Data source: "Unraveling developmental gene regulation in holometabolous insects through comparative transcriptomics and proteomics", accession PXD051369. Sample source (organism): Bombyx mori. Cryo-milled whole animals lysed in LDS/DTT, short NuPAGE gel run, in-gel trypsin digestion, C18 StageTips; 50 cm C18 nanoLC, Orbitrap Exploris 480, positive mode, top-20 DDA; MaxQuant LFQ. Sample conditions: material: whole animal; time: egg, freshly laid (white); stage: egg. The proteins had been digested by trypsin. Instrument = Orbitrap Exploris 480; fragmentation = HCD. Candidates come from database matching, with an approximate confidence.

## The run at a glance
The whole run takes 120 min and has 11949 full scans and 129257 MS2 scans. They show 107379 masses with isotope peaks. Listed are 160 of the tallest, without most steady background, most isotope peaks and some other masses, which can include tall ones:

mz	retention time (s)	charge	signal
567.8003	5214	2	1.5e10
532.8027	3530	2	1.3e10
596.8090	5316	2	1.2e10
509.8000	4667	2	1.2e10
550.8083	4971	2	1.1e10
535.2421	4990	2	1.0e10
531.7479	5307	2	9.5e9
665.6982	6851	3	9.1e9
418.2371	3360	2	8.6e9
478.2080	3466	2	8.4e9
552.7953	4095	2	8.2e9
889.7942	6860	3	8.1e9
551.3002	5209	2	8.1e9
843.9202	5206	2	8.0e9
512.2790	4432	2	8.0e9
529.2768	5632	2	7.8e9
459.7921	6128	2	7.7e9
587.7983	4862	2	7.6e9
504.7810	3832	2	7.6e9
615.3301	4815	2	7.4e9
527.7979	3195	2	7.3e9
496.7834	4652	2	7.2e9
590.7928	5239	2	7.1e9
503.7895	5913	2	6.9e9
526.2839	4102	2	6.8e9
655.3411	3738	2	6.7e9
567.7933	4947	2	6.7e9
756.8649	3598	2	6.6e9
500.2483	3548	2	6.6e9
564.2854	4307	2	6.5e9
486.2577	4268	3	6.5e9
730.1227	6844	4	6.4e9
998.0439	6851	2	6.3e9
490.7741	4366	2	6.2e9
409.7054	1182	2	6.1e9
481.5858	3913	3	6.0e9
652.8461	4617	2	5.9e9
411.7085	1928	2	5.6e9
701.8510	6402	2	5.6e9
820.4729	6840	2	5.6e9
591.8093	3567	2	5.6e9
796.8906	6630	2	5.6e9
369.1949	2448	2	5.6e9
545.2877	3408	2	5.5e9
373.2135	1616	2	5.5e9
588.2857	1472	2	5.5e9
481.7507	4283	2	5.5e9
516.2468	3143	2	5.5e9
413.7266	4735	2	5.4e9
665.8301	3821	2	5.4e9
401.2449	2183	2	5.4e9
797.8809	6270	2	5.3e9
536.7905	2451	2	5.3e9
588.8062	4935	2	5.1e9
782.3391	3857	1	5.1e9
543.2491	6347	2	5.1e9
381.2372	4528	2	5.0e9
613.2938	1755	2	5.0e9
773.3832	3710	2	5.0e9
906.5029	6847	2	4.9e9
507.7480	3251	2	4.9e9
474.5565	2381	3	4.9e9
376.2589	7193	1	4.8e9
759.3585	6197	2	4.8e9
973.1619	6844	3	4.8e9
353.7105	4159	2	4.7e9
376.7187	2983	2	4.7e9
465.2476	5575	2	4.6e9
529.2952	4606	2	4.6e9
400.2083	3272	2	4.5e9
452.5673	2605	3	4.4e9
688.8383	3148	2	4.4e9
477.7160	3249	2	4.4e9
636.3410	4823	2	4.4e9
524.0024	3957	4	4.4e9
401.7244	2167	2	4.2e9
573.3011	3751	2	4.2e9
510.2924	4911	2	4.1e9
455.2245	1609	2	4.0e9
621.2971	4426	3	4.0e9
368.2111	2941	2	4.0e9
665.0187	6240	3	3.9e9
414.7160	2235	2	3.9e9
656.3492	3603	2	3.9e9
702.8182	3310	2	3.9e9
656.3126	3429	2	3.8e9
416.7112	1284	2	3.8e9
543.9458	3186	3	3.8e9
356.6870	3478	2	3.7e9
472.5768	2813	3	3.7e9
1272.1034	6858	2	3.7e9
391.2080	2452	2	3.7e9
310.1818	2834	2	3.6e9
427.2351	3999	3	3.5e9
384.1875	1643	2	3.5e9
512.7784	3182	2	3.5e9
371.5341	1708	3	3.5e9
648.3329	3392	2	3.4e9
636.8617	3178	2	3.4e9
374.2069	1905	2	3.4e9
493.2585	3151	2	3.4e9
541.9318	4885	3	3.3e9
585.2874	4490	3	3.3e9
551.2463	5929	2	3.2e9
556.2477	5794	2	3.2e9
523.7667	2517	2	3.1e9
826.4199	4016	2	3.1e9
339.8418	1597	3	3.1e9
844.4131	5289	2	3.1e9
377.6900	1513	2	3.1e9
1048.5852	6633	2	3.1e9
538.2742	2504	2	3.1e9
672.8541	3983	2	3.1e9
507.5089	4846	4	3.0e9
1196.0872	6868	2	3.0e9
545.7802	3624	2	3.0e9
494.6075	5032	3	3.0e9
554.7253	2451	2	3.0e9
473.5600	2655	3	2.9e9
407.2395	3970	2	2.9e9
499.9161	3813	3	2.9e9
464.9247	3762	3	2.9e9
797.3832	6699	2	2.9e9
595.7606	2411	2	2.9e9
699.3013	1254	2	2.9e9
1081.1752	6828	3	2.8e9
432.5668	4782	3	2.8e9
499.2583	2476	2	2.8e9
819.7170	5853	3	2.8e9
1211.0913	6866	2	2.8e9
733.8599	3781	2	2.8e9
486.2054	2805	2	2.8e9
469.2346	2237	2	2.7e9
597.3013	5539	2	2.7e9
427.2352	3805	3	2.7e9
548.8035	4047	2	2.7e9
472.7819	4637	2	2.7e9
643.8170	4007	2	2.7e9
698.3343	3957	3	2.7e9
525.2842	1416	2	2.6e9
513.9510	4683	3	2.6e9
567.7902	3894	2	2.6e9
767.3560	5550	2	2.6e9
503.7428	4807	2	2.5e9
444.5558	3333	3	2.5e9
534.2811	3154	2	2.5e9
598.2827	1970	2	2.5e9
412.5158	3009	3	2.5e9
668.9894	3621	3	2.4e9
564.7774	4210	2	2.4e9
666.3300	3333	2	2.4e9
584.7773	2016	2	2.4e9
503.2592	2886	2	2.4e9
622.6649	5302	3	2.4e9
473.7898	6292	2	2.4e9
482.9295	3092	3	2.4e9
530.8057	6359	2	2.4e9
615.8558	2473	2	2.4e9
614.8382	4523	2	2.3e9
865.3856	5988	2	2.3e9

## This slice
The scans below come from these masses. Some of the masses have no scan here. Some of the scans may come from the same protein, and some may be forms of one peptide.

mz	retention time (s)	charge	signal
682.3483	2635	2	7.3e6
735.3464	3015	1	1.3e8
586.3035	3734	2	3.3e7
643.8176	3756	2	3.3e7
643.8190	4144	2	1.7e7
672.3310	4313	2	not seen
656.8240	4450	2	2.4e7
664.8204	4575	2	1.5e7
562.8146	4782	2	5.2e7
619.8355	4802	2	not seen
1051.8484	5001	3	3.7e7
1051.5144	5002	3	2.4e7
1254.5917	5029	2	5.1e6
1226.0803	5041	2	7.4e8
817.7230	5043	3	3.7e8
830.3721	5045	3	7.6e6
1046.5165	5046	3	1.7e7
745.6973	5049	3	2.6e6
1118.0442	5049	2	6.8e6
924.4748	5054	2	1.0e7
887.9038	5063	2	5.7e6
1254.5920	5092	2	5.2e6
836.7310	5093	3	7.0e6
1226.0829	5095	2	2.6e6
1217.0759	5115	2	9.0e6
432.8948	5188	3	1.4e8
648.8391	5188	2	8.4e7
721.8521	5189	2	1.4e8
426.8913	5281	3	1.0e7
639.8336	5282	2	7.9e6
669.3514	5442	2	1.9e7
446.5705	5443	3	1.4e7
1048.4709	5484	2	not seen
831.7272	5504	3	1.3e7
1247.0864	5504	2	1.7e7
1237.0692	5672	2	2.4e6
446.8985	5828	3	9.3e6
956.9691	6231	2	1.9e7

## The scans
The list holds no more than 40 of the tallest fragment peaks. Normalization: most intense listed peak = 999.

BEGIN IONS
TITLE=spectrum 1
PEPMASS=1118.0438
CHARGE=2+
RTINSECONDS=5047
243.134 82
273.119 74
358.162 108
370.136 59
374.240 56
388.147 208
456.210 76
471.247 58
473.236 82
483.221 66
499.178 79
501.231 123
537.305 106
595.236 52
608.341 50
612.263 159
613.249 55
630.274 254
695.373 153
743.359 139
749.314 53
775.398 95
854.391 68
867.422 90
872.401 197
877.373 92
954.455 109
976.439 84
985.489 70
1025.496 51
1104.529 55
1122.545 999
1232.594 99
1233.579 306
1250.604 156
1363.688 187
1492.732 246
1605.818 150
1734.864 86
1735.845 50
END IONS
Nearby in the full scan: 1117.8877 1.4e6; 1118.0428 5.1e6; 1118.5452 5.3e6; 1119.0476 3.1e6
Peak assignments:
* 374.240 = y3
* 537.305 = y4
* 608.341 = y5
* 695.373 = y6
* 867.422 = y8
* 954.455 = y9
* 1025.496 = y10
* 1122.545 = y11
* 1250.604 = y12
* 1363.688 = y13
* 1492.732 = y14
* 1605.818 = y15
* 1734.864 = y16
* 273.119 = b3
* 388.147 = b4
* 501.231 = b5
* 630.274 = b6
* 743.359 = b7
* 872.401 = b8
* 985.489 = b9
* 1104.529 = y11-H2O
* 1232.594 = y12-H2O
* 1233.579 = y12-NH3
* 370.136 = b4-H2O
* 483.221 = b5-H2O
* 612.263 = b6-H2O
* 613.249 = b6-NH3
* 854.391 = b8-H2O
* 473.236 = a5
* 243.134 = int. LE
* 358.162 = int. DLE
* 471.247 = int. DLEI
Interpretation: SGQDLEIEIQPASGDSAYQVK
Estimated confidence: 99%
Alternatives: none in contention
Protein: Vitellogenin (VG, Q27309)

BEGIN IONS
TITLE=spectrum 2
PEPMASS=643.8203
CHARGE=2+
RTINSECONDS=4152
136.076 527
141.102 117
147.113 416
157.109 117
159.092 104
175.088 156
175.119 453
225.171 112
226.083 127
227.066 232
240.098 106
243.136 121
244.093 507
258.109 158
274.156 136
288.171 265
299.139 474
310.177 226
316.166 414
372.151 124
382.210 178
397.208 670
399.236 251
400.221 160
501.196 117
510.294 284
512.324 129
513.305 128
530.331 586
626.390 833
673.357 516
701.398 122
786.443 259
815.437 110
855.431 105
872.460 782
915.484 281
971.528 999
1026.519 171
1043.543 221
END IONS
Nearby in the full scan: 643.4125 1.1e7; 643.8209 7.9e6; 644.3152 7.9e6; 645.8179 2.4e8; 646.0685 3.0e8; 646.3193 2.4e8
Peak assignments:
* 147.113 = y1
* 310.177 = y2
* 397.208 = y3
* 510.294 = y4
* 673.357 = y5
* 786.443 = y6
* 915.484 = y7
* 1043.543 = y8
* 244.093 = b2
* 372.151 = b3
* 501.196 = b4
* 1026.519 = y8-NH3
* 226.083 = b2-H2O
* 227.066 = b2-NH3
* 136.076 = immonium Y
Interpretation: DQQEIYISYK
Estimated confidence: 99%
Alternatives: none in contention
Protein: Vitellogenin (VG, Q27309)

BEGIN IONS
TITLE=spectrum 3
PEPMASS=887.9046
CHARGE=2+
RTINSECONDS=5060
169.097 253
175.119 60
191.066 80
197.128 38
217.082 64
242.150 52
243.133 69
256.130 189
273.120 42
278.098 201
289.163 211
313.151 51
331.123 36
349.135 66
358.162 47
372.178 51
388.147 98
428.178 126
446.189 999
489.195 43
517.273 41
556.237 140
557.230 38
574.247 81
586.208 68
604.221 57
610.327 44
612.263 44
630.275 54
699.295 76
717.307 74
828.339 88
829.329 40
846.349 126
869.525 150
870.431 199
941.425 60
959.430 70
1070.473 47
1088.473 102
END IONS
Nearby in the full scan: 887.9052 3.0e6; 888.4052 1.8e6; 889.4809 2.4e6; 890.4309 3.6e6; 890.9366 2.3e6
Peak assignments:
* 191.066 = y2
* 278.098 = y3
* 349.135 = y4
* 446.189 = y5
* 574.247 = y6
* 217.082 = b2
* 489.195 = b5
* 604.221 = b6
* 717.307 = b7
* 846.349 = b8
* 959.430 = b9
* 1088.473 = b10
* 331.123 = y4-H2O
* 428.178 = y5-H2O
* 556.237 = y6-H2O
* 586.208 = b6-H2O
* 699.295 = b7-H2O
* 828.339 = b8-H2O
* 829.329 = b8-NH3
* 941.425 = b9-H2O
* 1070.473 = b10-H2O
* 169.097 = int. PA
* 242.150 = int. IQ
* 243.133 = int. LE
* 256.130 = int. PAS
* 273.120 = int. SGQ
* 313.151 = int. PASG
* 358.162 = int. DLE
* 372.178 = int. EIE
* 388.147 = int. SGQD
Interpretation: SESGQDLEIEIQPASGD
Estimated confidence: 99%
Alternatives: none in contention
Protein: Vitellogenin (VG, Q27309)

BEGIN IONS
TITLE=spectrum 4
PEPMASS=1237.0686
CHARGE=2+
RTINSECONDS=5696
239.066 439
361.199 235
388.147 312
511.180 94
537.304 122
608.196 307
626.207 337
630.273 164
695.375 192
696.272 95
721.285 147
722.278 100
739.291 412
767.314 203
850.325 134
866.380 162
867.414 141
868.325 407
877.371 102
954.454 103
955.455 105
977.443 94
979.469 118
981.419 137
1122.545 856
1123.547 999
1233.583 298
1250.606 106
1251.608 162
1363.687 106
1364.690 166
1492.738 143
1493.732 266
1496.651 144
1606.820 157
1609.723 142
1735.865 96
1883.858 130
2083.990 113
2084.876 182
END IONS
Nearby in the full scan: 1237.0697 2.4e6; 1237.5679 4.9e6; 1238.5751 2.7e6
Relative to scan 1, this peptide measures about 238.05 Da heavier. The peaks in common include that scan's y4, y6, y8, y9, y11, y12, y13 and y14. Moved by the same mass: scan 1's b3 to 511.180 (b5 here), b4 to 626.207 (b6 here), b5 to 739.291 (b7 here), b6 to 868.325 (b8 here), b7 to 981.419 (b9 here).
Peak assignments:
* 537.304 = y4
* 695.375 = y6
* 867.414 = y8
* 954.454 = y9
* 1122.545 = y11
* 1250.606 = y12
* 1363.687 = y13
* 1492.738 = y14
* 239.066 = b2
* 511.180 = b5
* 626.207 = b6
* 739.291 = b7
* 868.325 = b8
* 981.419 = b9
* 1233.583 = y12-NH3
* 608.196 = b6-H2O
* 721.285 = b7-H2O
* 850.325 = b8-H2O
* 388.147 = int. SGQD
* 955.455 = y9 isotope
* 1123.547 = y11 isotope
* 1251.608 = y12 isotope
* 1364.690 = y13 isotope
Interpretation: SESGQDLEIEIQPASGDSAYQVK with a sodium ion in place of a proton (+21.982 Da) (unlocalised)
Estimated confidence: 90%
Alternatives: none in contention
Protein: Vitellogenin (VG, Q27309)

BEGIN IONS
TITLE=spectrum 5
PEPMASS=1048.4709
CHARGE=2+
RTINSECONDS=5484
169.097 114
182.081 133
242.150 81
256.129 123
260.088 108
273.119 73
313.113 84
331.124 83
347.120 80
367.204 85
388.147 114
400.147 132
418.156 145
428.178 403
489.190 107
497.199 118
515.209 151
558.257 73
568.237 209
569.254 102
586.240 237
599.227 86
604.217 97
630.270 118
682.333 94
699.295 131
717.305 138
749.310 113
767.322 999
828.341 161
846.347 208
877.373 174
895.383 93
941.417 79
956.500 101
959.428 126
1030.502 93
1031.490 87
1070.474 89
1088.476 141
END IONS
Against scan 3, the neutral mass is about 321.13 Da heavier. The peaks in common include scan 3's b5, b6, b7, b8, b9 and b10. Shifted by that mass: that scan's y3 to 599.227 (y6 here), y5 to 767.322 (y8 here), y6 to 895.383 (y9 here).
Peak assignments:
* 182.081 = y1
* 599.227 = y6
* 767.322 = y8
* 895.383 = y9
* 489.190 = b5
* 604.217 = b6
* 717.305 = b7
* 846.347 = b8
* 959.428 = b9
* 1088.476 = b10
* 749.310 = y8-H2O
* 877.373 = y9-H2O
* 699.295 = b7-H2O
* 828.341 = b8-H2O
* 941.417 = b9-H2O
* 1070.474 = b10-H2O
* 169.097 = int. PA
* 242.150 = int. IQ
* 256.129 = int. PAS
* 260.088 = int. SGD
* 273.119 = int. SGQ
* 331.124 = int. ASGD
* 347.120 = int. SGDS
* 388.147 = int. SGQD
* 428.178 = int. PASGD
* 515.209 = int. PASGDS
Interpretation: SESGQDLEIEIQPASGDSAY
Estimated confidence: 99%
Alternatives: none in contention
Protein: Vitellogenin (VG, Q27309)

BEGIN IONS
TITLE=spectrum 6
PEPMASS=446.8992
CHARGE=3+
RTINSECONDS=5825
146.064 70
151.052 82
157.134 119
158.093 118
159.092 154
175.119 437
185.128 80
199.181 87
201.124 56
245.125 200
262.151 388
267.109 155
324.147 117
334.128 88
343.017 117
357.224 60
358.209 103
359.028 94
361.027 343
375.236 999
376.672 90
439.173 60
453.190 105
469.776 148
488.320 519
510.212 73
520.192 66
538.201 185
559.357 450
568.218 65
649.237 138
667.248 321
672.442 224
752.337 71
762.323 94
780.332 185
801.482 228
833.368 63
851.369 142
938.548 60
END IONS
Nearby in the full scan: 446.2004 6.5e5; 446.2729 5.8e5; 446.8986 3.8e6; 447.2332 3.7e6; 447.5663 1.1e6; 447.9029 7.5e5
Peak assignments:
* 175.119 = y1
* 262.151 = y2
* 375.236 = y3
* 488.320 = y4
* 559.357 = y5
* 672.442 = y6
* 801.482 = y7
* 938.548 = y8
* 469.776 = y8++
* 158.093 = y1-NH3
* 245.125 = y2-NH3
* 357.224 = y3-H2O
* 358.209 = y3-NH3
* 833.368 = b7-H2O
* 157.134 = int. LA-CO
* 185.128 = int. LA
* 201.124 = int. LS
* 267.109 = int. HE
* 324.147 = int. WH
* 453.190 = int. WHE
* 159.092 = immonium W
Interpretation: [+43.0058]-GNWHELAILSR
Estimated confidence: 85%
Alternatives: none in contention
Protein: Vitellogenin (VG, Q27309)

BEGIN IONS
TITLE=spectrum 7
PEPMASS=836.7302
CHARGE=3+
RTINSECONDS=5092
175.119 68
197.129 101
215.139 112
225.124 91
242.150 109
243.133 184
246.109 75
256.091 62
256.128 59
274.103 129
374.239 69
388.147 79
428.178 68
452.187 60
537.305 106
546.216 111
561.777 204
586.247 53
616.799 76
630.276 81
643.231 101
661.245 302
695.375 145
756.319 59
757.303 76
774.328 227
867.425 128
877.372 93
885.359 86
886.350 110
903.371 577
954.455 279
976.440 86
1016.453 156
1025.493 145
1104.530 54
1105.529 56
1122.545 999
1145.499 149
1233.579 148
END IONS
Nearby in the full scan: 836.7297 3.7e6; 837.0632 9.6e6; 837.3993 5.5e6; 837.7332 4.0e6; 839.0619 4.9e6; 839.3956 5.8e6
Against scan 4, this peptide measures about 35.05 Da heavier. Shared peaks include that scan's y4, y6, y8, y9 and y11. Shifted by that mass: that scan's b5 to 546.216, b6 to 661.245, b7 to 774.328, b8 to 903.371, b9 to 1016.453.
Peak assignments:
* 374.239 = y3
* 537.305 = y4
* 695.375 = y6
* 867.425 = y8
* 954.455 = y9
* 1025.493 = y10
* 1122.545 = y11
* 561.777 = y11++
* 274.103 = b2
* 546.216 = b5
* 661.245 = b6
* 774.328 = b7
* 903.371 = b8
* 1016.453 = b9
* 1145.499 = b10
* 1104.530 = y11-H2O
* 1105.529 = y11-NH3
* 1233.579 = y12-NH3
* 616.799 = y12-H2O++
* 256.091 = b2-H2O
* 643.231 = b6-H2O
* 756.319 = b7-H2O
* 757.303 = b7-NH3
* 885.359 = b8-H2O
* 886.350 = b8-NH3
* 246.109 = a2
* 215.139 = int. LE-CO
* 225.124 = int. LE-H2O
* 242.150 = int. IQ
* 243.133 = int. LE
* 256.128 = int. PAS
* 388.147 = int. SGQD
* 428.178 = int. PASGD
Interpretation: [+57.0215]-SESGQDLEIEIQPASGDSAYQVK
Estimated confidence: 60%
Alternatives: SE[+57.0215]SGQDLEIEIQPASGDSAYQVK 10%
The site of the modification is ambiguous.
Protein: Vitellogenin (VG, Q27309), if the peptide is right

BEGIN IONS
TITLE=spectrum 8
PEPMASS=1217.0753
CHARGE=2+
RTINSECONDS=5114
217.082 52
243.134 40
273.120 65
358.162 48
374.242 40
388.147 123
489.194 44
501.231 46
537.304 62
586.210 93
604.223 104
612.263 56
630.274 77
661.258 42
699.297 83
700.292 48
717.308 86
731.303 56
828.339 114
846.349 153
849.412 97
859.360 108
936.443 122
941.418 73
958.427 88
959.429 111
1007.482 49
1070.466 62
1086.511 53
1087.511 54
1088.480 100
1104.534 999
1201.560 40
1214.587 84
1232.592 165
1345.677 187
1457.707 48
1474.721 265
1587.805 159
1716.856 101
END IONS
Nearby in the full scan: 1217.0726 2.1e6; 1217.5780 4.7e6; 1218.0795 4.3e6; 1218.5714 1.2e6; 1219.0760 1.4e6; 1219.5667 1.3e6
Against scan 5, this peptide measures about 337.21 Da heavier. The peaks in common include scan 5's b5, b6, b7, b8, b9 and b10. Moved by the same mass: that scan's y6 to 936.443 (y9 here), y8 to 1104.534 (y11 here), y9 to 1232.592 (y12 here).
Peak assignments:
* 374.242 = y3
* 537.304 = y4
* 849.412 = y8
* 936.443 = y9
* 1007.482 = y10
* 1104.534 = y11
* 1232.592 = y12
* 1345.677 = y13
* 1474.721 = y14
* 1587.805 = y15
* 1716.856 = y16
* 217.082 = b2
* 489.194 = b5
* 604.223 = b6
* 717.308 = b7
* 846.349 = b8
* 959.429 = b9
* 1088.480 = b10
* 1201.560 = b11
* 1087.511 = y11-NH3
* 1214.587 = y12-H2O
* 1457.707 = y14-NH3
* 586.210 = b6-H2O
* 699.297 = b7-H2O
* 828.339 = b8-H2O
* 941.418 = b9-H2O
* 1070.466 = b10-H2O
* 243.134 = int. LE
* 273.120 = int. SGQ
* 358.162 = int. DLE
* 388.147 = int. SGQD
Interpretation: SESGQDLEIEIQPASGD[-18.0106]SAYQVK
Estimated confidence: 50%
Alternatives: SESGQDLEIEIQPASGDS[-18.0106]AYQVK 35%
The site of the modification is ambiguous.
Protein: Vitellogenin (VG, Q27309)

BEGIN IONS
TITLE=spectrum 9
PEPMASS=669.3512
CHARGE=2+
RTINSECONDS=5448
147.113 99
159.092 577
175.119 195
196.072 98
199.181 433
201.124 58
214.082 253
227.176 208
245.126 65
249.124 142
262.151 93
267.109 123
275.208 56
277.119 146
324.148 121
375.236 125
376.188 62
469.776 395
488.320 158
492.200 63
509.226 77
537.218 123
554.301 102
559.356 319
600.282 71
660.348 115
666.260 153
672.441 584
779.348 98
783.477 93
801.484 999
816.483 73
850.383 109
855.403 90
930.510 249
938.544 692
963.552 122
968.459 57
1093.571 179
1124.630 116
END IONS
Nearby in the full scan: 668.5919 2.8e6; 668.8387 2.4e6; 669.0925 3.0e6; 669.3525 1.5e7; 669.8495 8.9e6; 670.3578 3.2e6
Compared with scan 6, the neutral mass is about 0.99 Da lighter. The peaks in common include scan 6's y2, y3, y4, y5, y6, y7, y8 and y8++.
Peak assignments:
* 175.119 = y1
* 262.151 = y2
* 375.236 = y3
* 488.320 = y4
* 559.356 = y5
* 672.441 = y6
* 801.484 = y7
* 938.544 = y8
* 469.776 = y8++
* 1124.630 = y9
* 214.082 = b2
* 537.218 = b4
* 666.260 = b5
* 779.348 = b6
* 850.383 = b7
* 245.126 = y2-NH3
* 783.477 = y7-H2O
* 554.301 = y9-NH3++
* 196.072 = b2-H2O
* 509.226 = a4
* 660.348 = precursor-H2O++
* 199.181 = int. IL-CO
* 201.124 = int. LS
* 227.176 = int. IL
* 267.109 = int. HE
* 324.148 = int. WH
* 159.092 = immonium W
Interpretation: [+42.0106]-GNWHELAILSR
Estimated confidence: 85%
Alternatives: none in contention
Protein: Vitellogenin (VG, Q27309)

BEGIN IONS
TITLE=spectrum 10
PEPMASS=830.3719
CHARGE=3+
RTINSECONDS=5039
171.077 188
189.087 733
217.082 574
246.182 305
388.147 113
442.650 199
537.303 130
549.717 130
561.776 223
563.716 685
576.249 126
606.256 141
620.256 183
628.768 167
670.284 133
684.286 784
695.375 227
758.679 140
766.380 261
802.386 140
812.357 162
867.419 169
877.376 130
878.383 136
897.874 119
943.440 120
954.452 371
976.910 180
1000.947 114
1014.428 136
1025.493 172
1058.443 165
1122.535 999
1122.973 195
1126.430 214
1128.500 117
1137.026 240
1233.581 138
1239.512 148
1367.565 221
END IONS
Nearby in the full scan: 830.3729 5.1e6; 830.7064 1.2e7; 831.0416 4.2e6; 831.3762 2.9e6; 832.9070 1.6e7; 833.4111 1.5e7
Compared with scan 4, the neutral mass is about 15.97 Da heavier. The peaks in common include scan 4's y4, y6, y8, y9 and y11.
Peak assignments:
* 246.182 = y2
* 537.303 = y4
* 695.375 = y6
* 867.419 = y8
* 954.452 = y9
* 1025.493 = y10
* 1122.535 = y11
* 561.776 = y11++
* 943.440 = y17++
* 1000.947 = y18++
* 1137.026 = y21++
* 217.082 = b2
* 1126.430 = b10
* 1239.512 = b11
* 1367.565 = b12
* 1233.581 = y12-NH3
* 878.383 = y16-NH3++
* 1128.500 = y21-NH3++
* 189.087 = a2
* 388.147 = int. SGQD
Interpretation: SESGQDLEIEIQPASGDSAYQVK and a calcium ion in place of two protons (+37.947 Da), position not fixed by the fragments
Estimated confidence: 90%
Alternatives: none in contention
Protein: Vitellogenin (VG, Q27309)

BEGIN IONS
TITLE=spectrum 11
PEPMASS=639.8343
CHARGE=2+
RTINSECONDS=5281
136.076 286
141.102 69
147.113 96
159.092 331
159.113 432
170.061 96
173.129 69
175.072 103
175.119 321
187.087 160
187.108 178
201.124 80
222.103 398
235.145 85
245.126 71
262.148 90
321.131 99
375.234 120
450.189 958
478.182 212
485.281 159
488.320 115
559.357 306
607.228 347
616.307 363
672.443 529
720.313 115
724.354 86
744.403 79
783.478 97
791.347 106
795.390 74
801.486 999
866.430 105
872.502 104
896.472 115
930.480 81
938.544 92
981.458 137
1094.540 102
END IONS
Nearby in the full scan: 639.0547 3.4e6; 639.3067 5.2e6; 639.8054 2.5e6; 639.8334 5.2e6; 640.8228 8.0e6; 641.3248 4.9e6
Compared with scan 9, the neutral mass is about 59.03 Da lighter. Recurring here: that scan's y1, y2, y3, y4, y5, y6, y7 and y8. Moved by the same mass: that scan's b4 to 478.182, b5 to 607.228, b6 to 720.313, b7 to 791.347.
Peak assignments:
* 175.119 = y1
* 262.148 = y2
* 375.234 = y3
* 488.320 = y4
* 559.357 = y5
* 672.443 = y6
* 801.486 = y7
* 938.544 = y8
* 478.182 = b4
* 607.228 = b5
* 720.313 = b6
* 791.347 = b7
* 245.126 = y2-NH3
* 783.478 = y7-H2O
* 450.189 = a4
* 173.129 = int. LS-CO
* 201.124 = int. LS
* 159.092 = immonium W
Interpretation: GN[-17.0265]WHELAILSR
Estimated confidence: 70%
Alternatives: none in contention
Protein: Vitellogenin (VG, Q27309), if the peptide is right

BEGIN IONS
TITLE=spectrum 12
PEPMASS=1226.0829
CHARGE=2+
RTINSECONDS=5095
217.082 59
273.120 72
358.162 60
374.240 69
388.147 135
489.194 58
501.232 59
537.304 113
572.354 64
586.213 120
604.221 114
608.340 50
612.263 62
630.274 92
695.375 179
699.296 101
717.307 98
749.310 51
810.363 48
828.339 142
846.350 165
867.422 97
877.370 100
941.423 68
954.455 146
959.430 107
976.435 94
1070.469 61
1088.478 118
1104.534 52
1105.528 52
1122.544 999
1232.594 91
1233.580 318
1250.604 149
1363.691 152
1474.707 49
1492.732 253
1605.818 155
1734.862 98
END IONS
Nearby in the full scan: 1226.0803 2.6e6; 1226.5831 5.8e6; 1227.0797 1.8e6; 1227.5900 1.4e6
Relative to scan 4, this peptide measures about 21.97 Da lighter. Recurring here: scan 4's y4, y6, y8, y9, y11, y12, y13 and y14. Moved by the same mass: that scan's b6 to 604.221, b7 to 717.307, b8 to 846.350, b9 to 959.430.
Peak assignments:
* 374.240 = y3
* 537.304 = y4
* 608.340 = y5
* 695.375 = y6
* 867.422 = y8
* 954.455 = y9
* 1122.544 = y11
* 1250.604 = y12
* 1363.691 = y13
* 1492.732 = y14
* 1605.818 = y15
* 1734.862 = y16
* 217.082 = b2
* 489.194 = b5
* 604.221 = b6
* 717.307 = b7
* 846.350 = b8
* 959.430 = b9
* 1088.478 = b10
* 1104.534 = y11-H2O
* 1105.528 = y11-NH3
* 1232.594 = y12-H2O
* 1233.580 = y12-NH3
* 586.213 = b6-H2O
* 699.296 = b7-H2O
* 828.339 = b8-H2O
* 941.423 = b9-H2O
* 1070.469 = b10-H2O
* 273.120 = int. SGQ
* 358.162 = int. DLE
* 388.147 = int. SGQD
Interpretation: SESGQDLEIEIQPASGDSAYQVK
Estimated confidence: 99%
Alternatives: none in contention
Protein: Vitellogenin (VG, Q27309)

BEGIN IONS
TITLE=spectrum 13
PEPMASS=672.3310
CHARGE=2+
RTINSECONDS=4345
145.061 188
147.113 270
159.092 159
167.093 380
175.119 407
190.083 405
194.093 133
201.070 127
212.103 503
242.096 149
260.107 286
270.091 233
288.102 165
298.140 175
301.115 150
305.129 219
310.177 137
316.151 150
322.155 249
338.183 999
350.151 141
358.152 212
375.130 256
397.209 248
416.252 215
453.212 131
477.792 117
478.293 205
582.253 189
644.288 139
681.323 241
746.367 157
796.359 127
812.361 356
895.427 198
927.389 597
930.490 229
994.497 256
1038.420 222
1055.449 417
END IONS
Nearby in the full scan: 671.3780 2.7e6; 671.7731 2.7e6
Peak assignments: -
Interpretation: unidentified

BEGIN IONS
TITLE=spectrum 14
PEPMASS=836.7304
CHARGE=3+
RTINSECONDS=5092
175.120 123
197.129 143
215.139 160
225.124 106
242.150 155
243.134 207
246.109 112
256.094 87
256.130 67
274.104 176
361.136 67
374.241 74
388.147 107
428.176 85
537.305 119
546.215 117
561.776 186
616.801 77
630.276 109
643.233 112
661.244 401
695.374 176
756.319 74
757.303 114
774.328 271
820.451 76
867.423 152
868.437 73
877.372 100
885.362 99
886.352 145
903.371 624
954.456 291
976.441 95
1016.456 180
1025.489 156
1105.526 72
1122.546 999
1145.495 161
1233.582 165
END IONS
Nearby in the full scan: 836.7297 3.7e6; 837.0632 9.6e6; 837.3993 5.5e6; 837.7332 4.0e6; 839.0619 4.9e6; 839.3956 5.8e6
Against scan 12, this peptide measures about 57.02 Da heavier. The peaks in common include that scan's y3, y4, y6, y8, y9 and y11. Shifted by that mass: that scan's b2 to 274.104, b5 to 546.215, b6 to 661.244, b7 to 774.328, b8 to 903.371.
Peak assignments:
* 374.241 = y3
* 537.305 = y4
* 695.374 = y6
* 867.423 = y8
* 954.456 = y9
* 1025.489 = y10
* 1122.546 = y11
* 561.776 = y11++
* 274.104 = b2
* 361.136 = b3
* 546.215 = b5
* 661.244 = b6
* 774.328 = b7
* 903.371 = b8
* 1016.456 = b9
* 1145.495 = b10
* 1105.526 = y11-NH3
* 1233.582 = y12-NH3
* 616.801 = y12-H2O++
* 256.094 = b2-H2O
* 643.233 = b6-H2O
* 756.319 = b7-H2O
* 757.303 = b7-NH3
* 885.362 = b8-H2O
* 886.352 = b8-NH3
* 246.109 = a2
* 215.139 = int. LE-CO
* 225.124 = int. LE-H2O
* 242.150 = int. IQ
* 243.134 = int. LE
* 256.130 = int. PAS
* 388.147 = int. SGQD
* 428.176 = int. PASGD
Interpretation: [+57.0215]-SESGQDLEIEIQPASGDSAYQVK
Estimated confidence: 70%
Alternatives: none in contention
Protein: Vitellogenin (VG, Q27309), if the peptide is right

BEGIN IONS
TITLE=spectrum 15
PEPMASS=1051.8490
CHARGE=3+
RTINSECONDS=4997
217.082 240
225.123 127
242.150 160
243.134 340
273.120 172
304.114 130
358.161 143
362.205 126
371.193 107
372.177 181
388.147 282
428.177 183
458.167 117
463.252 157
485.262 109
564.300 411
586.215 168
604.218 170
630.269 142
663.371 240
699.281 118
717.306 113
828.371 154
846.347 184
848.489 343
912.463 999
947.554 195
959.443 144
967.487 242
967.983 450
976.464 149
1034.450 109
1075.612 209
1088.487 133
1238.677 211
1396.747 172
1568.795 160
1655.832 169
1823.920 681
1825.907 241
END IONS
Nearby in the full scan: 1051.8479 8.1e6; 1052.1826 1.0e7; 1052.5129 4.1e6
Peak assignments:
* 362.205 = y3
* 463.252 = y4
* 564.300 = y5
* 663.371 = y6
* 217.082 = b2
* 304.114 = b3
* 604.218 = b6
* 717.306 = b7
* 846.347 = b8
* 959.443 = b9
* 1088.487 = b10
* 967.983 = y18-H2O++
* 586.215 = b6-H2O
* 273.120 = int. SGQ
* 358.161 = int. DLE
* 371.193 = int. EIQ
* 372.177 = int. EIE
* 388.147 = int. SGQD
* 428.177 = int. PASGD
* 485.262 = int. LEIE
Interpretation: SESGQDLEIEIQPASGDSAYQVK[+58.0055]VTTNTK
Estimated confidence: 35%
Alternatives: none in contention
Protein: Vitellogenin (VG, Q27309), if the peptide is right

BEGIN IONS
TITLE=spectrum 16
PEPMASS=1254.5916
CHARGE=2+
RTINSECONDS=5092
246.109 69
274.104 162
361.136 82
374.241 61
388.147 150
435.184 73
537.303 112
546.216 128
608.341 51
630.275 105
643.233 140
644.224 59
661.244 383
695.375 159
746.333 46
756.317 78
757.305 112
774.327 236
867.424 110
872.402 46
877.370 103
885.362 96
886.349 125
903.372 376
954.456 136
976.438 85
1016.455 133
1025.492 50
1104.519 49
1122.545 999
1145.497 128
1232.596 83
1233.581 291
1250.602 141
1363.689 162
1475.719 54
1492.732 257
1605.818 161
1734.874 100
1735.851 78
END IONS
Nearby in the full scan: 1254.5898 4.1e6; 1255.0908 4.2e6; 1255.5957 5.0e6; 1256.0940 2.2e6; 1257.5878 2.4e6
Against scan 12, the neutral mass is about 57.02 Da heavier. The peaks in common include scan 12's y6, y8, y9, y11, y12, y13, y14 and y15. Moved by the same mass: that scan's b2 to 274.104, b5 to 546.216, b6 to 661.244, b7 to 774.327, b8 to 903.372.
Peak assignments:
* 374.241 = y3
* 537.303 = y4
* 608.341 = y5
* 695.375 = y6
* 867.424 = y8
* 954.456 = y9
* 1025.492 = y10
* 1122.545 = y11
* 1250.602 = y12
* 1363.689 = y13
* 1492.732 = y14
* 1605.818 = y15
* 274.104 = b2
* 361.136 = b3
* 546.216 = b5
* 661.244 = b6
* 774.327 = b7
* 903.372 = b8
* 1016.455 = b9
* 1145.497 = b10
* 1232.596 = y12-H2O
* 1233.581 = y12-NH3
* 643.233 = b6-H2O
* 644.224 = b6-NH3
* 756.317 = b7-H2O
* 757.305 = b7-NH3
* 885.362 = b8-H2O
* 886.349 = b8-NH3
* 246.109 = a2
* 746.333 = a7
* 388.147 = int. SGQD
Interpretation: [+57.0215]-SESGQDLEIEIQPASGDSAYQVK
Estimated confidence: 70%
Alternatives: none in contention
Protein: Vitellogenin (VG, Q27309), if the peptide is right

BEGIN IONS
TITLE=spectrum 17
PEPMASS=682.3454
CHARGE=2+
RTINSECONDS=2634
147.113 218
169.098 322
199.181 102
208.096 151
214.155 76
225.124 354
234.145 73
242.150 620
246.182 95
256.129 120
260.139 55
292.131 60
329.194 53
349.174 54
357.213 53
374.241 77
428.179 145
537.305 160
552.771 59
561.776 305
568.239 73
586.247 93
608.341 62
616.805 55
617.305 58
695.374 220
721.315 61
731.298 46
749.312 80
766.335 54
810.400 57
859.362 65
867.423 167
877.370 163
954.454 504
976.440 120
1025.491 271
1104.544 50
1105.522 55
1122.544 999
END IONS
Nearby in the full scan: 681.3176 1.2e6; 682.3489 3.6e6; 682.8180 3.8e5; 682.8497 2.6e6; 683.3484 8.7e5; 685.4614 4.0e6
Relative to scan 1, the neutral mass is about 871.40 Da lighter. The peaks in common include that scan's y3, y4, y5, y6, y8, y9, y10 and y11.
Peak assignments:
* 147.113 = y1
* 246.182 = y2
* 374.241 = y3
* 537.305 = y4
* 608.341 = y5
* 695.374 = y6
* 810.400 = y7
* 867.423 = y8
* 954.454 = y9
* 1025.491 = y10
* 1122.544 = y11
* 561.776 = y11++
* 242.150 = b2
* 357.213 = y3-NH3
* 1104.544 = y11-H2O
* 1105.522 = y11-NH3
* 552.771 = y11-H2O++
* 616.805 = y12-H2O++
* 225.124 = b2-NH3
* 214.155 = a2
* 169.098 = int. PA
* 256.129 = int. PAS
* 292.131 = int. YQ
* 428.179 = int. PASGD
* 617.305 = y12-H2O++ isotope
Interpretation: IQPASGDSAYQVK
Estimated confidence: 99%
Alternatives: none in contention
Protein: Vitellogenin (VG, Q27309)

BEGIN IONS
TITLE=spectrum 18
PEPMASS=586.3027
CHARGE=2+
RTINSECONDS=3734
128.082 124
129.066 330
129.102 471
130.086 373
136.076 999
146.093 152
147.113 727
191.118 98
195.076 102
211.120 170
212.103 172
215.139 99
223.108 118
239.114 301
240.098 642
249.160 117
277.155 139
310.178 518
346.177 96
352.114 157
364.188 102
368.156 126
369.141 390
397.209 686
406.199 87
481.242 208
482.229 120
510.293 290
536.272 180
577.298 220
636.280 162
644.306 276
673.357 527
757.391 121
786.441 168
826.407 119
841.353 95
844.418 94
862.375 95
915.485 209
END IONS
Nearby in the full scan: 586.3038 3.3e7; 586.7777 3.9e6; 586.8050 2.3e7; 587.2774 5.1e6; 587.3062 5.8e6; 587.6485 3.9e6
Compared with scan 2, this peptide measures about 115.04 Da lighter. Shared peaks include scan 2's y1, y2, y3, y4, y5, y6 and y7.
Peak assignments:
* 147.113 = y1
* 310.178 = y2
* 397.209 = y3
* 510.293 = y4
* 673.357 = y5
* 786.441 = y6
* 915.485 = y7
* 129.102 = y1-H2O
* 130.086 = y1-NH3
* 239.114 = b2-H2O
* 240.098 = b2-NH3
* 368.156 = b3-H2O
* 369.141 = b3-NH3
* 481.242 = b4-H2O
* 482.229 = b4-NH3
* 644.306 = b5-H2O
* 757.391 = b6-H2O
* 844.418 = b7-H2O
* 577.298 = precursor-H2O++
* 249.160 = int. IY-CO
* 277.155 = int. IY
* 346.177 = int. YIS-H2O
* 364.188 = int. YIS
* 406.199 = int. EIY
* 136.076 = immonium Y
Interpretation: QQEIYISYK
Estimated confidence: 99%
Alternatives: none in contention
Protein: Vitellogenin (VG, Q27309)

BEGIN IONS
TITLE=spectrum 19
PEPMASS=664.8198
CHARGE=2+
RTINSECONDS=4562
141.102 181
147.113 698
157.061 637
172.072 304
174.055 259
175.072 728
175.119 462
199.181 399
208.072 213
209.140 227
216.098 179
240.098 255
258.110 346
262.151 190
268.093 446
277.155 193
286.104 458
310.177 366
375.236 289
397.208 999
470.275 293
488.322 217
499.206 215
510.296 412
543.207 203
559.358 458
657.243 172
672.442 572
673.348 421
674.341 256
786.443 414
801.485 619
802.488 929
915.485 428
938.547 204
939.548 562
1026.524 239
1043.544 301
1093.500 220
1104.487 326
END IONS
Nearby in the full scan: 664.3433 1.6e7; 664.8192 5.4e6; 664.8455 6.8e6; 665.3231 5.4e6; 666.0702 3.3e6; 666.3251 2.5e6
Compared with scan 2, the neutral mass is about 42.00 Da heavier. Recurring here: scan 2's y1, y2, y3, y4, y6, y7 and y8. Moved by the same mass: that scan's b4 to 543.207.
Peak assignments:
* 147.113 = y1
* 310.177 = y2
* 397.208 = y3
* 510.296 = y4
* 786.443 = y6
* 915.485 = y7
* 1043.544 = y8
* 286.104 = b2
* 543.207 = b4
* 1026.524 = y8-NH3
* 268.093 = b2-H2O
* 258.110 = a2
Interpretation: [+42.0106]-DQQEIYISYK
Estimated confidence: 85%
Alternatives: none in contention
Protein: Vitellogenin (VG, Q27309)

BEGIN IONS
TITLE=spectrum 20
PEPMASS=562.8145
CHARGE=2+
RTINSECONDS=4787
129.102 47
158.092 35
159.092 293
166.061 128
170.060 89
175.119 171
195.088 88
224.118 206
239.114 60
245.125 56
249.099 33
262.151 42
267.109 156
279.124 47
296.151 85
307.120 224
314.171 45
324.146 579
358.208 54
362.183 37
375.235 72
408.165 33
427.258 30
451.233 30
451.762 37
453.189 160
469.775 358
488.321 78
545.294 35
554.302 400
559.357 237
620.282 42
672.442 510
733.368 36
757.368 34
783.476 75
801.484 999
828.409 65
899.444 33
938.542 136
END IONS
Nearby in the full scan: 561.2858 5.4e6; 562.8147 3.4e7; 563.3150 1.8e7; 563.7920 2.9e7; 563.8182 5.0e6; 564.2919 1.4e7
Relative to scan 9, the neutral mass is about 213.07 Da lighter. Shared peaks include scan 9's y2, y3, y4, y5, y6, y7, y8 and y8++. Shifted by that mass: that scan's b4 to 324.146 (b2 here), b5 to 453.189 (b3 here).
Peak assignments:
* 175.119 = y1
* 262.151 = y2
* 375.235 = y3
* 488.321 = y4
* 559.357 = y5
* 672.442 = y6
* 801.484 = y7
* 938.542 = y8
* 469.775 = y8++
* 324.146 = b2
* 453.189 = b3
* 158.092 = y1-NH3
* 245.125 = y2-NH3
* 358.208 = y3-NH3
* 783.476 = y7-H2O
* 296.151 = a2
* 554.302 = precursor-NH3++
* 239.114 = int. HE-CO
* 249.099 = int. HE-H2O
* 267.109 = int. HE
* 314.171 = int. ELA
* 427.258 = int. ELAI
* 451.233 = int. HELA
* 159.092 = immonium W
Interpretation: WHELAILSR
Estimated confidence: 99%
Alternatives: none in contention
Protein: Vitellogenin (VG, Q27309)

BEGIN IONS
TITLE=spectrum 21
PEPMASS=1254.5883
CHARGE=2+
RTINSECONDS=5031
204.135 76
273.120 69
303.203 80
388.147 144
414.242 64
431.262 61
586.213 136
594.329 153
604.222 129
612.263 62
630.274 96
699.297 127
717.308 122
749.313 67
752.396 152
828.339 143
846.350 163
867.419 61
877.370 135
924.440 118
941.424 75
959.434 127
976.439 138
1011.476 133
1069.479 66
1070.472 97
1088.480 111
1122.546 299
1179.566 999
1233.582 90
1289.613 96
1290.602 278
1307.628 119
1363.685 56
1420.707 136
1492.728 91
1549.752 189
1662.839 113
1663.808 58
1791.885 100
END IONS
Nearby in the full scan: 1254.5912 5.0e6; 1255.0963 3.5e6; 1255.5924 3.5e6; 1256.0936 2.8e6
Peak assignments: -
Interpretation: unknown

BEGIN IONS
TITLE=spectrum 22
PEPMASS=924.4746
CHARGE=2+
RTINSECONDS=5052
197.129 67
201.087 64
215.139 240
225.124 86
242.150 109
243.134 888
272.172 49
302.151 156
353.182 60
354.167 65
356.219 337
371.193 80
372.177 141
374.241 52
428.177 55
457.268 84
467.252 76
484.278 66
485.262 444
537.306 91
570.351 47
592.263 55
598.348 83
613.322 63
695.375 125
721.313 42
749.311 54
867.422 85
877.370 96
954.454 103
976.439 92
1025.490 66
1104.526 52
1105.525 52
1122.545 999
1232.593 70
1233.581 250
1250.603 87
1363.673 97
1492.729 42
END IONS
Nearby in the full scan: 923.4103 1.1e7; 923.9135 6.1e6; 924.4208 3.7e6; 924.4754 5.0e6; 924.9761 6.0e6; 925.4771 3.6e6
Relative to scan 1, the neutral mass is about 387.14 Da lighter. The peaks in common include that scan's y4, y6, y8, y9, y10, y11, y12 and y14. Moved by the same mass: scan 1's b6 to 243.134 (b2 here), b7 to 356.219 (b3 here), b8 to 485.262 (b4 here), b9 to 598.348 (b5 here).
Peak assignments:
* 374.241 = y3
* 537.306 = y4
* 695.375 = y6
* 867.422 = y8
* 954.454 = y9
* 1025.490 = y10
* 1122.545 = y11
* 1250.603 = y12
* 1492.729 = y14
* 243.134 = b2
* 356.219 = b3
* 485.262 = b4
* 598.348 = b5
* 1104.526 = y11-H2O
* 1105.525 = y11-NH3
* 1232.593 = y12-H2O
* 1233.581 = y12-NH3
* 225.124 = b2-H2O
* 467.252 = b4-H2O
* 215.139 = a2
* 457.268 = a4
* 570.351 = a5
* 242.150 = int. IQ
* 353.182 = int. EIQ-H2O
* 354.167 = int. EIE-H2O
* 371.193 = int. EIQ
* 372.177 = int. EIE
* 428.177 = int. PASGD
* 484.278 = int. IEIQ
Interpretation: LEIEIQPASGDSAYQVK
Estimated confidence: 99%
Alternatives: none in contention
Protein: Vitellogenin (VG, Q27309)

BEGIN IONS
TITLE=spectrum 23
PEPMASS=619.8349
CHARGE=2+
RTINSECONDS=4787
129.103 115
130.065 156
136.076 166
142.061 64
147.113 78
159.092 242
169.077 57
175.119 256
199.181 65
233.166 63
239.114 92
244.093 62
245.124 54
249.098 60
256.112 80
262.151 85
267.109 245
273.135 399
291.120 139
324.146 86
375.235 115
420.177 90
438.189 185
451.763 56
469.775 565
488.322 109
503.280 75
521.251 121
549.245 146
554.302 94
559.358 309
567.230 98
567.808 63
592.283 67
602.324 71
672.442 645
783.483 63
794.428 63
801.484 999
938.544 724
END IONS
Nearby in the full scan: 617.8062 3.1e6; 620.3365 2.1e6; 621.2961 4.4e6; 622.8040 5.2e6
Against scan 20, this peptide measures about 114.04 Da heavier. Recurring here: scan 20's y2, y3, y4, y5, y6, y7, y8 and y8++. Moved by the same mass: scan 20's b2 to 438.189 (b3 here), b3 to 567.230 (b4 here).
Peak assignments:
* 175.119 = y1
* 262.151 = y2
* 375.235 = y3
* 488.322 = y4
* 559.358 = y5
* 672.442 = y6
* 801.484 = y7
* 938.544 = y8
* 469.775 = y8++
* 438.189 = b3
* 567.230 = b4
* 245.124 = y2-NH3
* 554.302 = y9-NH3++
* 420.177 = b3-H2O
* 273.135 = a2
* 239.114 = int. HE-CO
* 249.098 = int. HE-H2O
* 267.109 = int. HE
* 324.146 = int. WH
* 159.092 = immonium W
Interpretation: NWHELAILSR
Estimated confidence: 99%
Alternatives: none in contention
Protein: Vitellogenin (VG, Q27309)

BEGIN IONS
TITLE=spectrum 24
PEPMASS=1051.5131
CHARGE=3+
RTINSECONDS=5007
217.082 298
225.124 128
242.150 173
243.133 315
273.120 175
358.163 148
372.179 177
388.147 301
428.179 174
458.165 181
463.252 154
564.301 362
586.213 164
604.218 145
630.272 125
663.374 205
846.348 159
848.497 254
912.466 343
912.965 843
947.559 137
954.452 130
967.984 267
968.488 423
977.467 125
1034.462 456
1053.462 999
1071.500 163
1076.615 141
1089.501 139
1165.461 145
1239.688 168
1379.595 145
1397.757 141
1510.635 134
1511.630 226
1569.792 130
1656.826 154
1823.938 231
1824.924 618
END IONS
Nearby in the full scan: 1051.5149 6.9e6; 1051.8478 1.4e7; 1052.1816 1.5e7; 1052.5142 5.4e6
Peak assignments:
* 463.252 = y4
* 564.301 = y5
* 663.374 = y6
* 848.497 = y7
* 947.559 = y8
* 1823.938 = y17
* 912.466 = y17++
* 217.082 = b2
* 604.218 = b6
* 846.348 = b8
* 967.984 = y18-NH3++
* 586.213 = b6-H2O
* 273.120 = int. SGQ
* 358.163 = int. DLE
* 372.179 = int. EIE
* 388.147 = int. SGQD
* 428.179 = int. PASGD
* 968.488 = y18-NH3++ isotope
Interpretation: SESGQDLEIEIQPASGDSAYQVK[+57.0215]VTTNTK
Estimated confidence: 40%
Alternatives: none in contention
Protein: Vitellogenin (VG, Q27309), if the peptide is right

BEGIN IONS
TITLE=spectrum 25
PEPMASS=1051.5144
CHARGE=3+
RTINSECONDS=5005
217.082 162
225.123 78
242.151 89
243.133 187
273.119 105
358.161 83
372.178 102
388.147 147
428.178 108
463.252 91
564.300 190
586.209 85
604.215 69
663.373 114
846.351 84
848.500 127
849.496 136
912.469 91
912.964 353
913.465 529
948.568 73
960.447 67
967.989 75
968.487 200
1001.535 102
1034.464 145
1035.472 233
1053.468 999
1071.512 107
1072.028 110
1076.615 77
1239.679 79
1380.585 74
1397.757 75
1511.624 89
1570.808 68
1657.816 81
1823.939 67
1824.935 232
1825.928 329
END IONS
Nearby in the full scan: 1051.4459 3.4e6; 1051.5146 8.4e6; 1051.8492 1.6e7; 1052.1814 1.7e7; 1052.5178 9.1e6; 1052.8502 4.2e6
Peak assignments:
* 463.252 = y4
* 564.300 = y5
* 663.373 = y6
* 848.500 = y7
* 1823.939 = y17
* 912.469 = y17++
* 217.082 = b2
* 604.215 = b6
* 846.351 = b8
* 967.989 = y18-NH3++
* 586.209 = b6-H2O
* 849.496 = y7 isotope
Interpretation: SESGQDLEIEIQPASGDSAYQVK[+57.0215]VTTNTK
Estimated confidence: 40%
Alternatives: none in contention
Protein: Vitellogenin (VG, Q27309), if the peptide is right

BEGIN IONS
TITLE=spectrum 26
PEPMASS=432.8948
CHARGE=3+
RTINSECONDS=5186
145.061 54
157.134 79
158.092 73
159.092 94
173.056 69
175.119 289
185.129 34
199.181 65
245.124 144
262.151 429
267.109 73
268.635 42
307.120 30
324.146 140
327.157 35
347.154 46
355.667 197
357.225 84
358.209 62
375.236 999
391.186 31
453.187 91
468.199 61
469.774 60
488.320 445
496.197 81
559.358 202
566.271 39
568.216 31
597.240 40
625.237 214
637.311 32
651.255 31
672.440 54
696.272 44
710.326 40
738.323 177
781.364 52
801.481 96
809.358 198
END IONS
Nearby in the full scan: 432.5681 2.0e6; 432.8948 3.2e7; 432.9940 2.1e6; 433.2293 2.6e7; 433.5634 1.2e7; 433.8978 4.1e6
Relative to scan 9, this peptide measures about 41.03 Da lighter. The peaks in common include that scan's y1, y2, y3, y4, y5, y6, y7 and y8++. Shifted by that mass: scan 9's b2 to 173.056, b4 to 496.197, b5 to 625.237, b6 to 738.323, b7 to 809.358.
Peak assignments:
* 175.119 = y1
* 262.151 = y2
* 375.236 = y3
* 488.320 = y4
* 559.358 = y5
* 672.440 = y6
* 801.481 = y7
* 469.774 = y8++
* 173.056 = b2
* 496.197 = b4
* 625.237 = b5
* 738.323 = b6
* 809.358 = b7
* 158.092 = y1-NH3
* 245.124 = y2-NH3
* 357.225 = y3-H2O
* 358.209 = y3-NH3
* 145.061 = a2
* 468.199 = a4
* 597.240 = a5
* 710.326 = a6
* 781.364 = a7
* 157.134 = int. LA-CO
* 185.129 = int. LA
* 267.109 = int. HE
* 324.146 = int. WH
* 453.187 = int. WHE
* 566.271 = int. WHEL
* 568.216 = int. N[+0.9840]WHE
* 159.092 = immonium W
Interpretation: GN[+0.9840]WHELAILSR
Estimated confidence: 95%
Alternatives: none in contention
Protein: Vitellogenin (VG, Q27309)

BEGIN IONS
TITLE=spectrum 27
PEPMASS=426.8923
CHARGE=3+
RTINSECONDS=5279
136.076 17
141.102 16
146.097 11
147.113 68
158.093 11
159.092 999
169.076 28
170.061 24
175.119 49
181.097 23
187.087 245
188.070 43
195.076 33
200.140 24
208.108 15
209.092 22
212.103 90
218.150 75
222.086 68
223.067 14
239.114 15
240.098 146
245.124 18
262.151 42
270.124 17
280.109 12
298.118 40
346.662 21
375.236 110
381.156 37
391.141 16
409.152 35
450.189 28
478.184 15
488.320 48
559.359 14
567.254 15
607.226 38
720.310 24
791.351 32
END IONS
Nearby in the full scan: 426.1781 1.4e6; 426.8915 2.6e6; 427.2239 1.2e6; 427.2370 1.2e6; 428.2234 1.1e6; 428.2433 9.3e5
Relative to scan 26, the neutral mass is about 18.01 Da lighter. Shared peaks include scan 26's y1, y2, y3, y4 and y5. Moved by the same mass: scan 26's b4 to 478.184, b5 to 607.226, b6 to 720.310, b7 to 791.351.
Peak assignments:
* 175.119 = y1
* 262.151 = y2
* 375.236 = y3
* 488.320 = y4
* 559.359 = y5
* 478.184 = b4
* 607.226 = b5
* 720.310 = b6
* 791.351 = b7
* 158.093 = y1-NH3
* 245.124 = y2-NH3
* 450.189 = a4
* 159.092 = immonium W
Interpretation: GN[-17.0265]WHELAILSR
Estimated confidence: 70%
Alternatives: none in contention
Protein: Vitellogenin (VG, Q27309), if the peptide is right

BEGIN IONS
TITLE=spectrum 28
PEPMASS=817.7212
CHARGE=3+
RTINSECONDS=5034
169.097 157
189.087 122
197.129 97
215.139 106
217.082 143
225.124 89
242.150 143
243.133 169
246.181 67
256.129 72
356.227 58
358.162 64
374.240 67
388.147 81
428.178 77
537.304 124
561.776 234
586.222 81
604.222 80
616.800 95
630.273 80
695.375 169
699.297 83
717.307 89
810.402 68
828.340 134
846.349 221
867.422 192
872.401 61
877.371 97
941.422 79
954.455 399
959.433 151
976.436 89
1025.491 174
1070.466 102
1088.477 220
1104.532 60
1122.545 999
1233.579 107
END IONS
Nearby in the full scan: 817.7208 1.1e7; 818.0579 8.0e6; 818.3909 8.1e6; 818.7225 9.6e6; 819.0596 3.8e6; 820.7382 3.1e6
The same neutral mass as scan 12, in a different charge state. Recurring here: that scan's b9, b10, y3, y4, y6, y8, y9 and y11.
Peak assignments:
* 246.181 = y2
* 374.240 = y3
* 537.304 = y4
* 695.375 = y6
* 810.402 = y7
* 867.422 = y8
* 954.455 = y9
* 1025.491 = y10
* 1122.545 = y11
* 561.776 = y11++
* 217.082 = b2
* 604.222 = b6
* 717.307 = b7
* 846.349 = b8
* 959.433 = b9
* 1088.477 = b10
* 1104.532 = y11-H2O
* 1233.579 = y12-NH3
* 616.800 = y12-H2O++
* 699.297 = b7-H2O
* 828.340 = b8-H2O
* 941.422 = b9-H2O
* 1070.466 = b10-H2O
* 189.087 = a2
* 169.097 = int. PA
* 215.139 = int. LE-CO
* 225.124 = int. LE-H2O
* 242.150 = int. IQ
* 243.133 = int. LE
* 256.129 = int. PAS
* 358.162 = int. DLE
* 388.147 = int. SGQD
* 428.178 = int. PASGD
Interpretation: SESGQDLEIEIQPASGDSAYQVK
Estimated confidence: 99%
Alternatives: none in contention
Protein: Vitellogenin (VG, Q27309)

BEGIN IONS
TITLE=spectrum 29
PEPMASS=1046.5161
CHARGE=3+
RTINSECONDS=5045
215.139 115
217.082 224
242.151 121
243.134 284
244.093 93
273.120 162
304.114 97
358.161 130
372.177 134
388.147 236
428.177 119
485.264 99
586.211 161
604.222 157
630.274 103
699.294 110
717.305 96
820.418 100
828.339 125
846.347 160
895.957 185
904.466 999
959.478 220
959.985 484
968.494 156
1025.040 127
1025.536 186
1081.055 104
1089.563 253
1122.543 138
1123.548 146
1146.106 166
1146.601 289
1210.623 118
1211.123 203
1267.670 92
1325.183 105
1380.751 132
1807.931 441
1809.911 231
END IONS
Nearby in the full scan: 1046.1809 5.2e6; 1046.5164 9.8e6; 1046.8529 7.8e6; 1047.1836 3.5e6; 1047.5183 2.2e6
Peak assignments: -
Interpretation: unknown

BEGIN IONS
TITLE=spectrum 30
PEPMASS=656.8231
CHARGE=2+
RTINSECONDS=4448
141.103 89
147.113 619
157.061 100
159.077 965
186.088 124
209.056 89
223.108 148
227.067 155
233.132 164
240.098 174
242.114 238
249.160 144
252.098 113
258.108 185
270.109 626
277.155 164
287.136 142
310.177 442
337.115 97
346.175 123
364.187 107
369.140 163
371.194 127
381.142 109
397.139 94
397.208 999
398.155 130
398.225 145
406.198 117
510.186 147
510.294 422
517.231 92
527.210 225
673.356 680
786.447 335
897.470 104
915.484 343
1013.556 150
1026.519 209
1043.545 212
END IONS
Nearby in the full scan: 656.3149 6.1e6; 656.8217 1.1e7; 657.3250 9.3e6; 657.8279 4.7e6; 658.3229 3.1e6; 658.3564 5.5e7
Compared with scan 2, this peptide measures about 26.01 Da heavier. Recurring here: scan 2's y1, y2, y3, y4, y5, y6, y7 and y8. Shifted by that mass: that scan's b4 to 527.210.
Peak assignments:
* 147.113 = y1
* 310.177 = y2
* 397.208 = y3
* 510.294 = y4
* 673.356 = y5
* 786.447 = y6
* 915.484 = y7
* 1043.545 = y8
* 270.109 = b2
* 527.210 = b4
* 897.470 = y7-H2O
* 1026.519 = y8-NH3
* 252.098 = b2-H2O
* 381.142 = b3-NH3
* 510.186 = b4-NH3
* 242.114 = a2
* 240.098 = int. QE-H2O
* 249.160 = int. IY-CO
* 258.108 = int. QE
* 277.155 = int. IY
* 346.175 = int. YIS-H2O
* 364.187 = int. YIS
* 371.194 = int. QEI
* 406.198 = int. EIY
Interpretation: [+26.0157]-DQQEIYISYK
Estimated confidence: 80%
Alternatives: none in contention
Protein: Vitellogenin (VG, Q27309), if the peptide is right

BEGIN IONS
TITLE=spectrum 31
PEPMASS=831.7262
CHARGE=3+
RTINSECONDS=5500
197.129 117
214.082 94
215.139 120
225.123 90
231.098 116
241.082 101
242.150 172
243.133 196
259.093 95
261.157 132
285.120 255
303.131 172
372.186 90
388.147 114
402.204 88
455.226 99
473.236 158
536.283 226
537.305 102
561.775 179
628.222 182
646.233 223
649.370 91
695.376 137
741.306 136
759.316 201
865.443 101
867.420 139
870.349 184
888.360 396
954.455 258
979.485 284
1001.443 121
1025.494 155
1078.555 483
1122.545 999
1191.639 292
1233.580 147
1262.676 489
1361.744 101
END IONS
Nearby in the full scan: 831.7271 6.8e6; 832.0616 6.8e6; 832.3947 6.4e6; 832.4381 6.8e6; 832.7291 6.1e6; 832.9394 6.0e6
Against scan 12, this peptide measures about 42.01 Da heavier. Shared peaks include scan 12's y4, y6, y8, y9 and y11. Shifted by that mass: that scan's b2 to 259.093, b6 to 646.233, b7 to 759.316, b8 to 888.360, b9 to 1001.443.
Peak assignments:
* 537.305 = y4
* 695.376 = y6
* 867.420 = y8
* 954.455 = y9
* 1025.494 = y10
* 1122.545 = y11
* 561.775 = y11++
* 259.093 = b2
* 646.233 = b6
* 759.316 = b7
* 888.360 = b8
* 1001.443 = b9
* 1233.580 = y12-NH3
* 241.082 = b2-H2O
* 628.222 = b6-H2O
* 741.306 = b7-H2O
* 870.349 = b8-H2O
* 231.098 = a2
* 215.139 = int. LE-CO
* 225.123 = int. LE-H2O
* 242.150 = int. IQ
* 243.133 = int. LE
* 388.147 = int. SGQD
Interpretation: [+42.0106]-SESGQDLEIEIQPASGDSAYQVK
Estimated confidence: 90%
Alternatives: none in contention
Protein: Vitellogenin (VG, Q27309)

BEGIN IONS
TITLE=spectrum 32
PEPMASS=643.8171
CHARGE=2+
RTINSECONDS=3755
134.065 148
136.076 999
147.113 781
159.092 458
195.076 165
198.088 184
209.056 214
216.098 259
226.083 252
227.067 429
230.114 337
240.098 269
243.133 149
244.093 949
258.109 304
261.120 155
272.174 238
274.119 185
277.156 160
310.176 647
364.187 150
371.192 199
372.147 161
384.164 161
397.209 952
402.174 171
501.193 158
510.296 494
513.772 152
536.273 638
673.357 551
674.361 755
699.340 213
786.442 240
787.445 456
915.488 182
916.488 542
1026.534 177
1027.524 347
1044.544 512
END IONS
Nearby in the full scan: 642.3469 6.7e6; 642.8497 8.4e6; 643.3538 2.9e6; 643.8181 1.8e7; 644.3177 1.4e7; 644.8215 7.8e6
The same precursor as scan 2, but 7 min earlier. Recurring here: that scan's b4, y1, y2, y3, y4, y5, y6 and y7.
Peak assignments:
* 147.113 = y1
* 310.176 = y2
* 397.209 = y3
* 510.296 = y4
* 673.357 = y5
* 786.442 = y6
* 915.488 = y7
* 244.093 = b2
* 501.193 = b4
* 226.083 = b2-H2O
* 227.067 = b2-NH3
* 216.098 = a2
* 230.114 = int. QE-CO
* 240.098 = int. QE-H2O
* 243.133 = int. EI
* 258.109 = int. QE
* 277.156 = int. IY
* 364.187 = int. YIS
* 371.192 = int. QEI
* 136.076 = immonium Y
Interpretation: DQQEIYISYK
Estimated confidence: 99%
Alternatives: none in contention
Protein: Vitellogenin (VG, Q27309)

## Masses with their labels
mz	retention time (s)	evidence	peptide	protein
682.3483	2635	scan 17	IQPASGDSAYQVK	VG
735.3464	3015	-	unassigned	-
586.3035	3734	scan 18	QQEIYISYK	VG
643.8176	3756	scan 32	DQQEIYISYK	VG
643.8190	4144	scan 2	DQQEIYISYK	VG
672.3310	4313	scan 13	unassigned	-
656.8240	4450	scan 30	[+26.0157]-DQQEIYISYK (uncertain)	VG, if the peptide is right
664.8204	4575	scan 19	[+42.0106]-DQQEIYISYK	VG
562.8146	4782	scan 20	WHELAILSR	VG
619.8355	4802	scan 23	NWHELAILSR	VG
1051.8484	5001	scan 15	SESGQDLEIEIQPASGDSAYQVK[+58.0055]VTTNTK (only a guess)	VG, if the peptide is right
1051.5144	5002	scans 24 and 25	SESGQDLEIEIQPASGDSAYQVK[+57.0215]VTTNTK (only a guess)	VG, if the peptide is right
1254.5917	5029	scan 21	unassigned	-
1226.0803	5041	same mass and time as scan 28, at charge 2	SESGQDLEIEIQPASGDSAYQVK	VG
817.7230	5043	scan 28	SESGQDLEIEIQPASGDSAYQVK	VG
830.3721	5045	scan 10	SESGQDLEIEIQPASGDSAYQVK plus a calcium ion in place of two protons (+37.947 Da), site not determined	VG
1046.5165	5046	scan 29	unassigned	-
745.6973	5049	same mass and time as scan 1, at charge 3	SGQDLEIEIQPASGDSAYQVK	VG
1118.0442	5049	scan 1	SGQDLEIEIQPASGDSAYQVK	VG
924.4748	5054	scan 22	LEIEIQPASGDSAYQVK	VG
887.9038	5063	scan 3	SESGQDLEIEIQPASGD	VG
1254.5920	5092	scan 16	[+57.0215]-SESGQDLEIEIQPASGDSAYQVK (uncertain)	VG, if the peptide is right
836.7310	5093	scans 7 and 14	[+57.0215]-SESGQDLEIEIQPASGDSAYQVK (uncertain)	VG, if the peptide is right
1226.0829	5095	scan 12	SESGQDLEIEIQPASGDSAYQVK	VG
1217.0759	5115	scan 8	SESGQDLEIEIQPASGD[-18.0106]SAYQVK (site uncertain)	VG
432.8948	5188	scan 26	GN[+0.9840]WHELAILSR	VG
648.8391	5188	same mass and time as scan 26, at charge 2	GN[+0.9840]WHELAILSR	VG
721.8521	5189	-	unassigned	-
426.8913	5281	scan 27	GN[-17.0265]WHELAILSR (uncertain)	VG, if the peptide is right
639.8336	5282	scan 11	GN[-17.0265]WHELAILSR (uncertain)	VG, if the peptide is right
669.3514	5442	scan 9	[+42.0106]-GNWHELAILSR	VG
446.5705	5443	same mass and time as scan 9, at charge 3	[+42.0106]-GNWHELAILSR	VG
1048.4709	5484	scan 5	SESGQDLEIEIQPASGDSAY	VG
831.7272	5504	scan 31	[+42.0106]-SESGQDLEIEIQPASGDSAYQVK	VG
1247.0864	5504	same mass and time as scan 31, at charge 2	[+42.0106]-SESGQDLEIEIQPASGDSAYQVK	VG
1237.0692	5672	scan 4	SESGQDLEIEIQPASGDSAYQVK and a sodium ion in place of a proton (+21.982 Da), position not fixed by the fragments	VG
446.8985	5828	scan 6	[+43.0058]-GNWHELAILSR	VG
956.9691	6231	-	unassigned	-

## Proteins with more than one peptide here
- Scans 1, 2, 3, 4, 5, 6, 8, 9, 10, 12, 17, 18, 19, 20, 22, 23, 26, 28, 31 and 32: 11 peptides of Vitellogenin (VG, Q27309). These scans cover residues 1486-1496 and 1501-1533 of its 1782 residues. Scans 7, 11, 14, 15, 16, 24, 25, 27 and 30 may belong here too.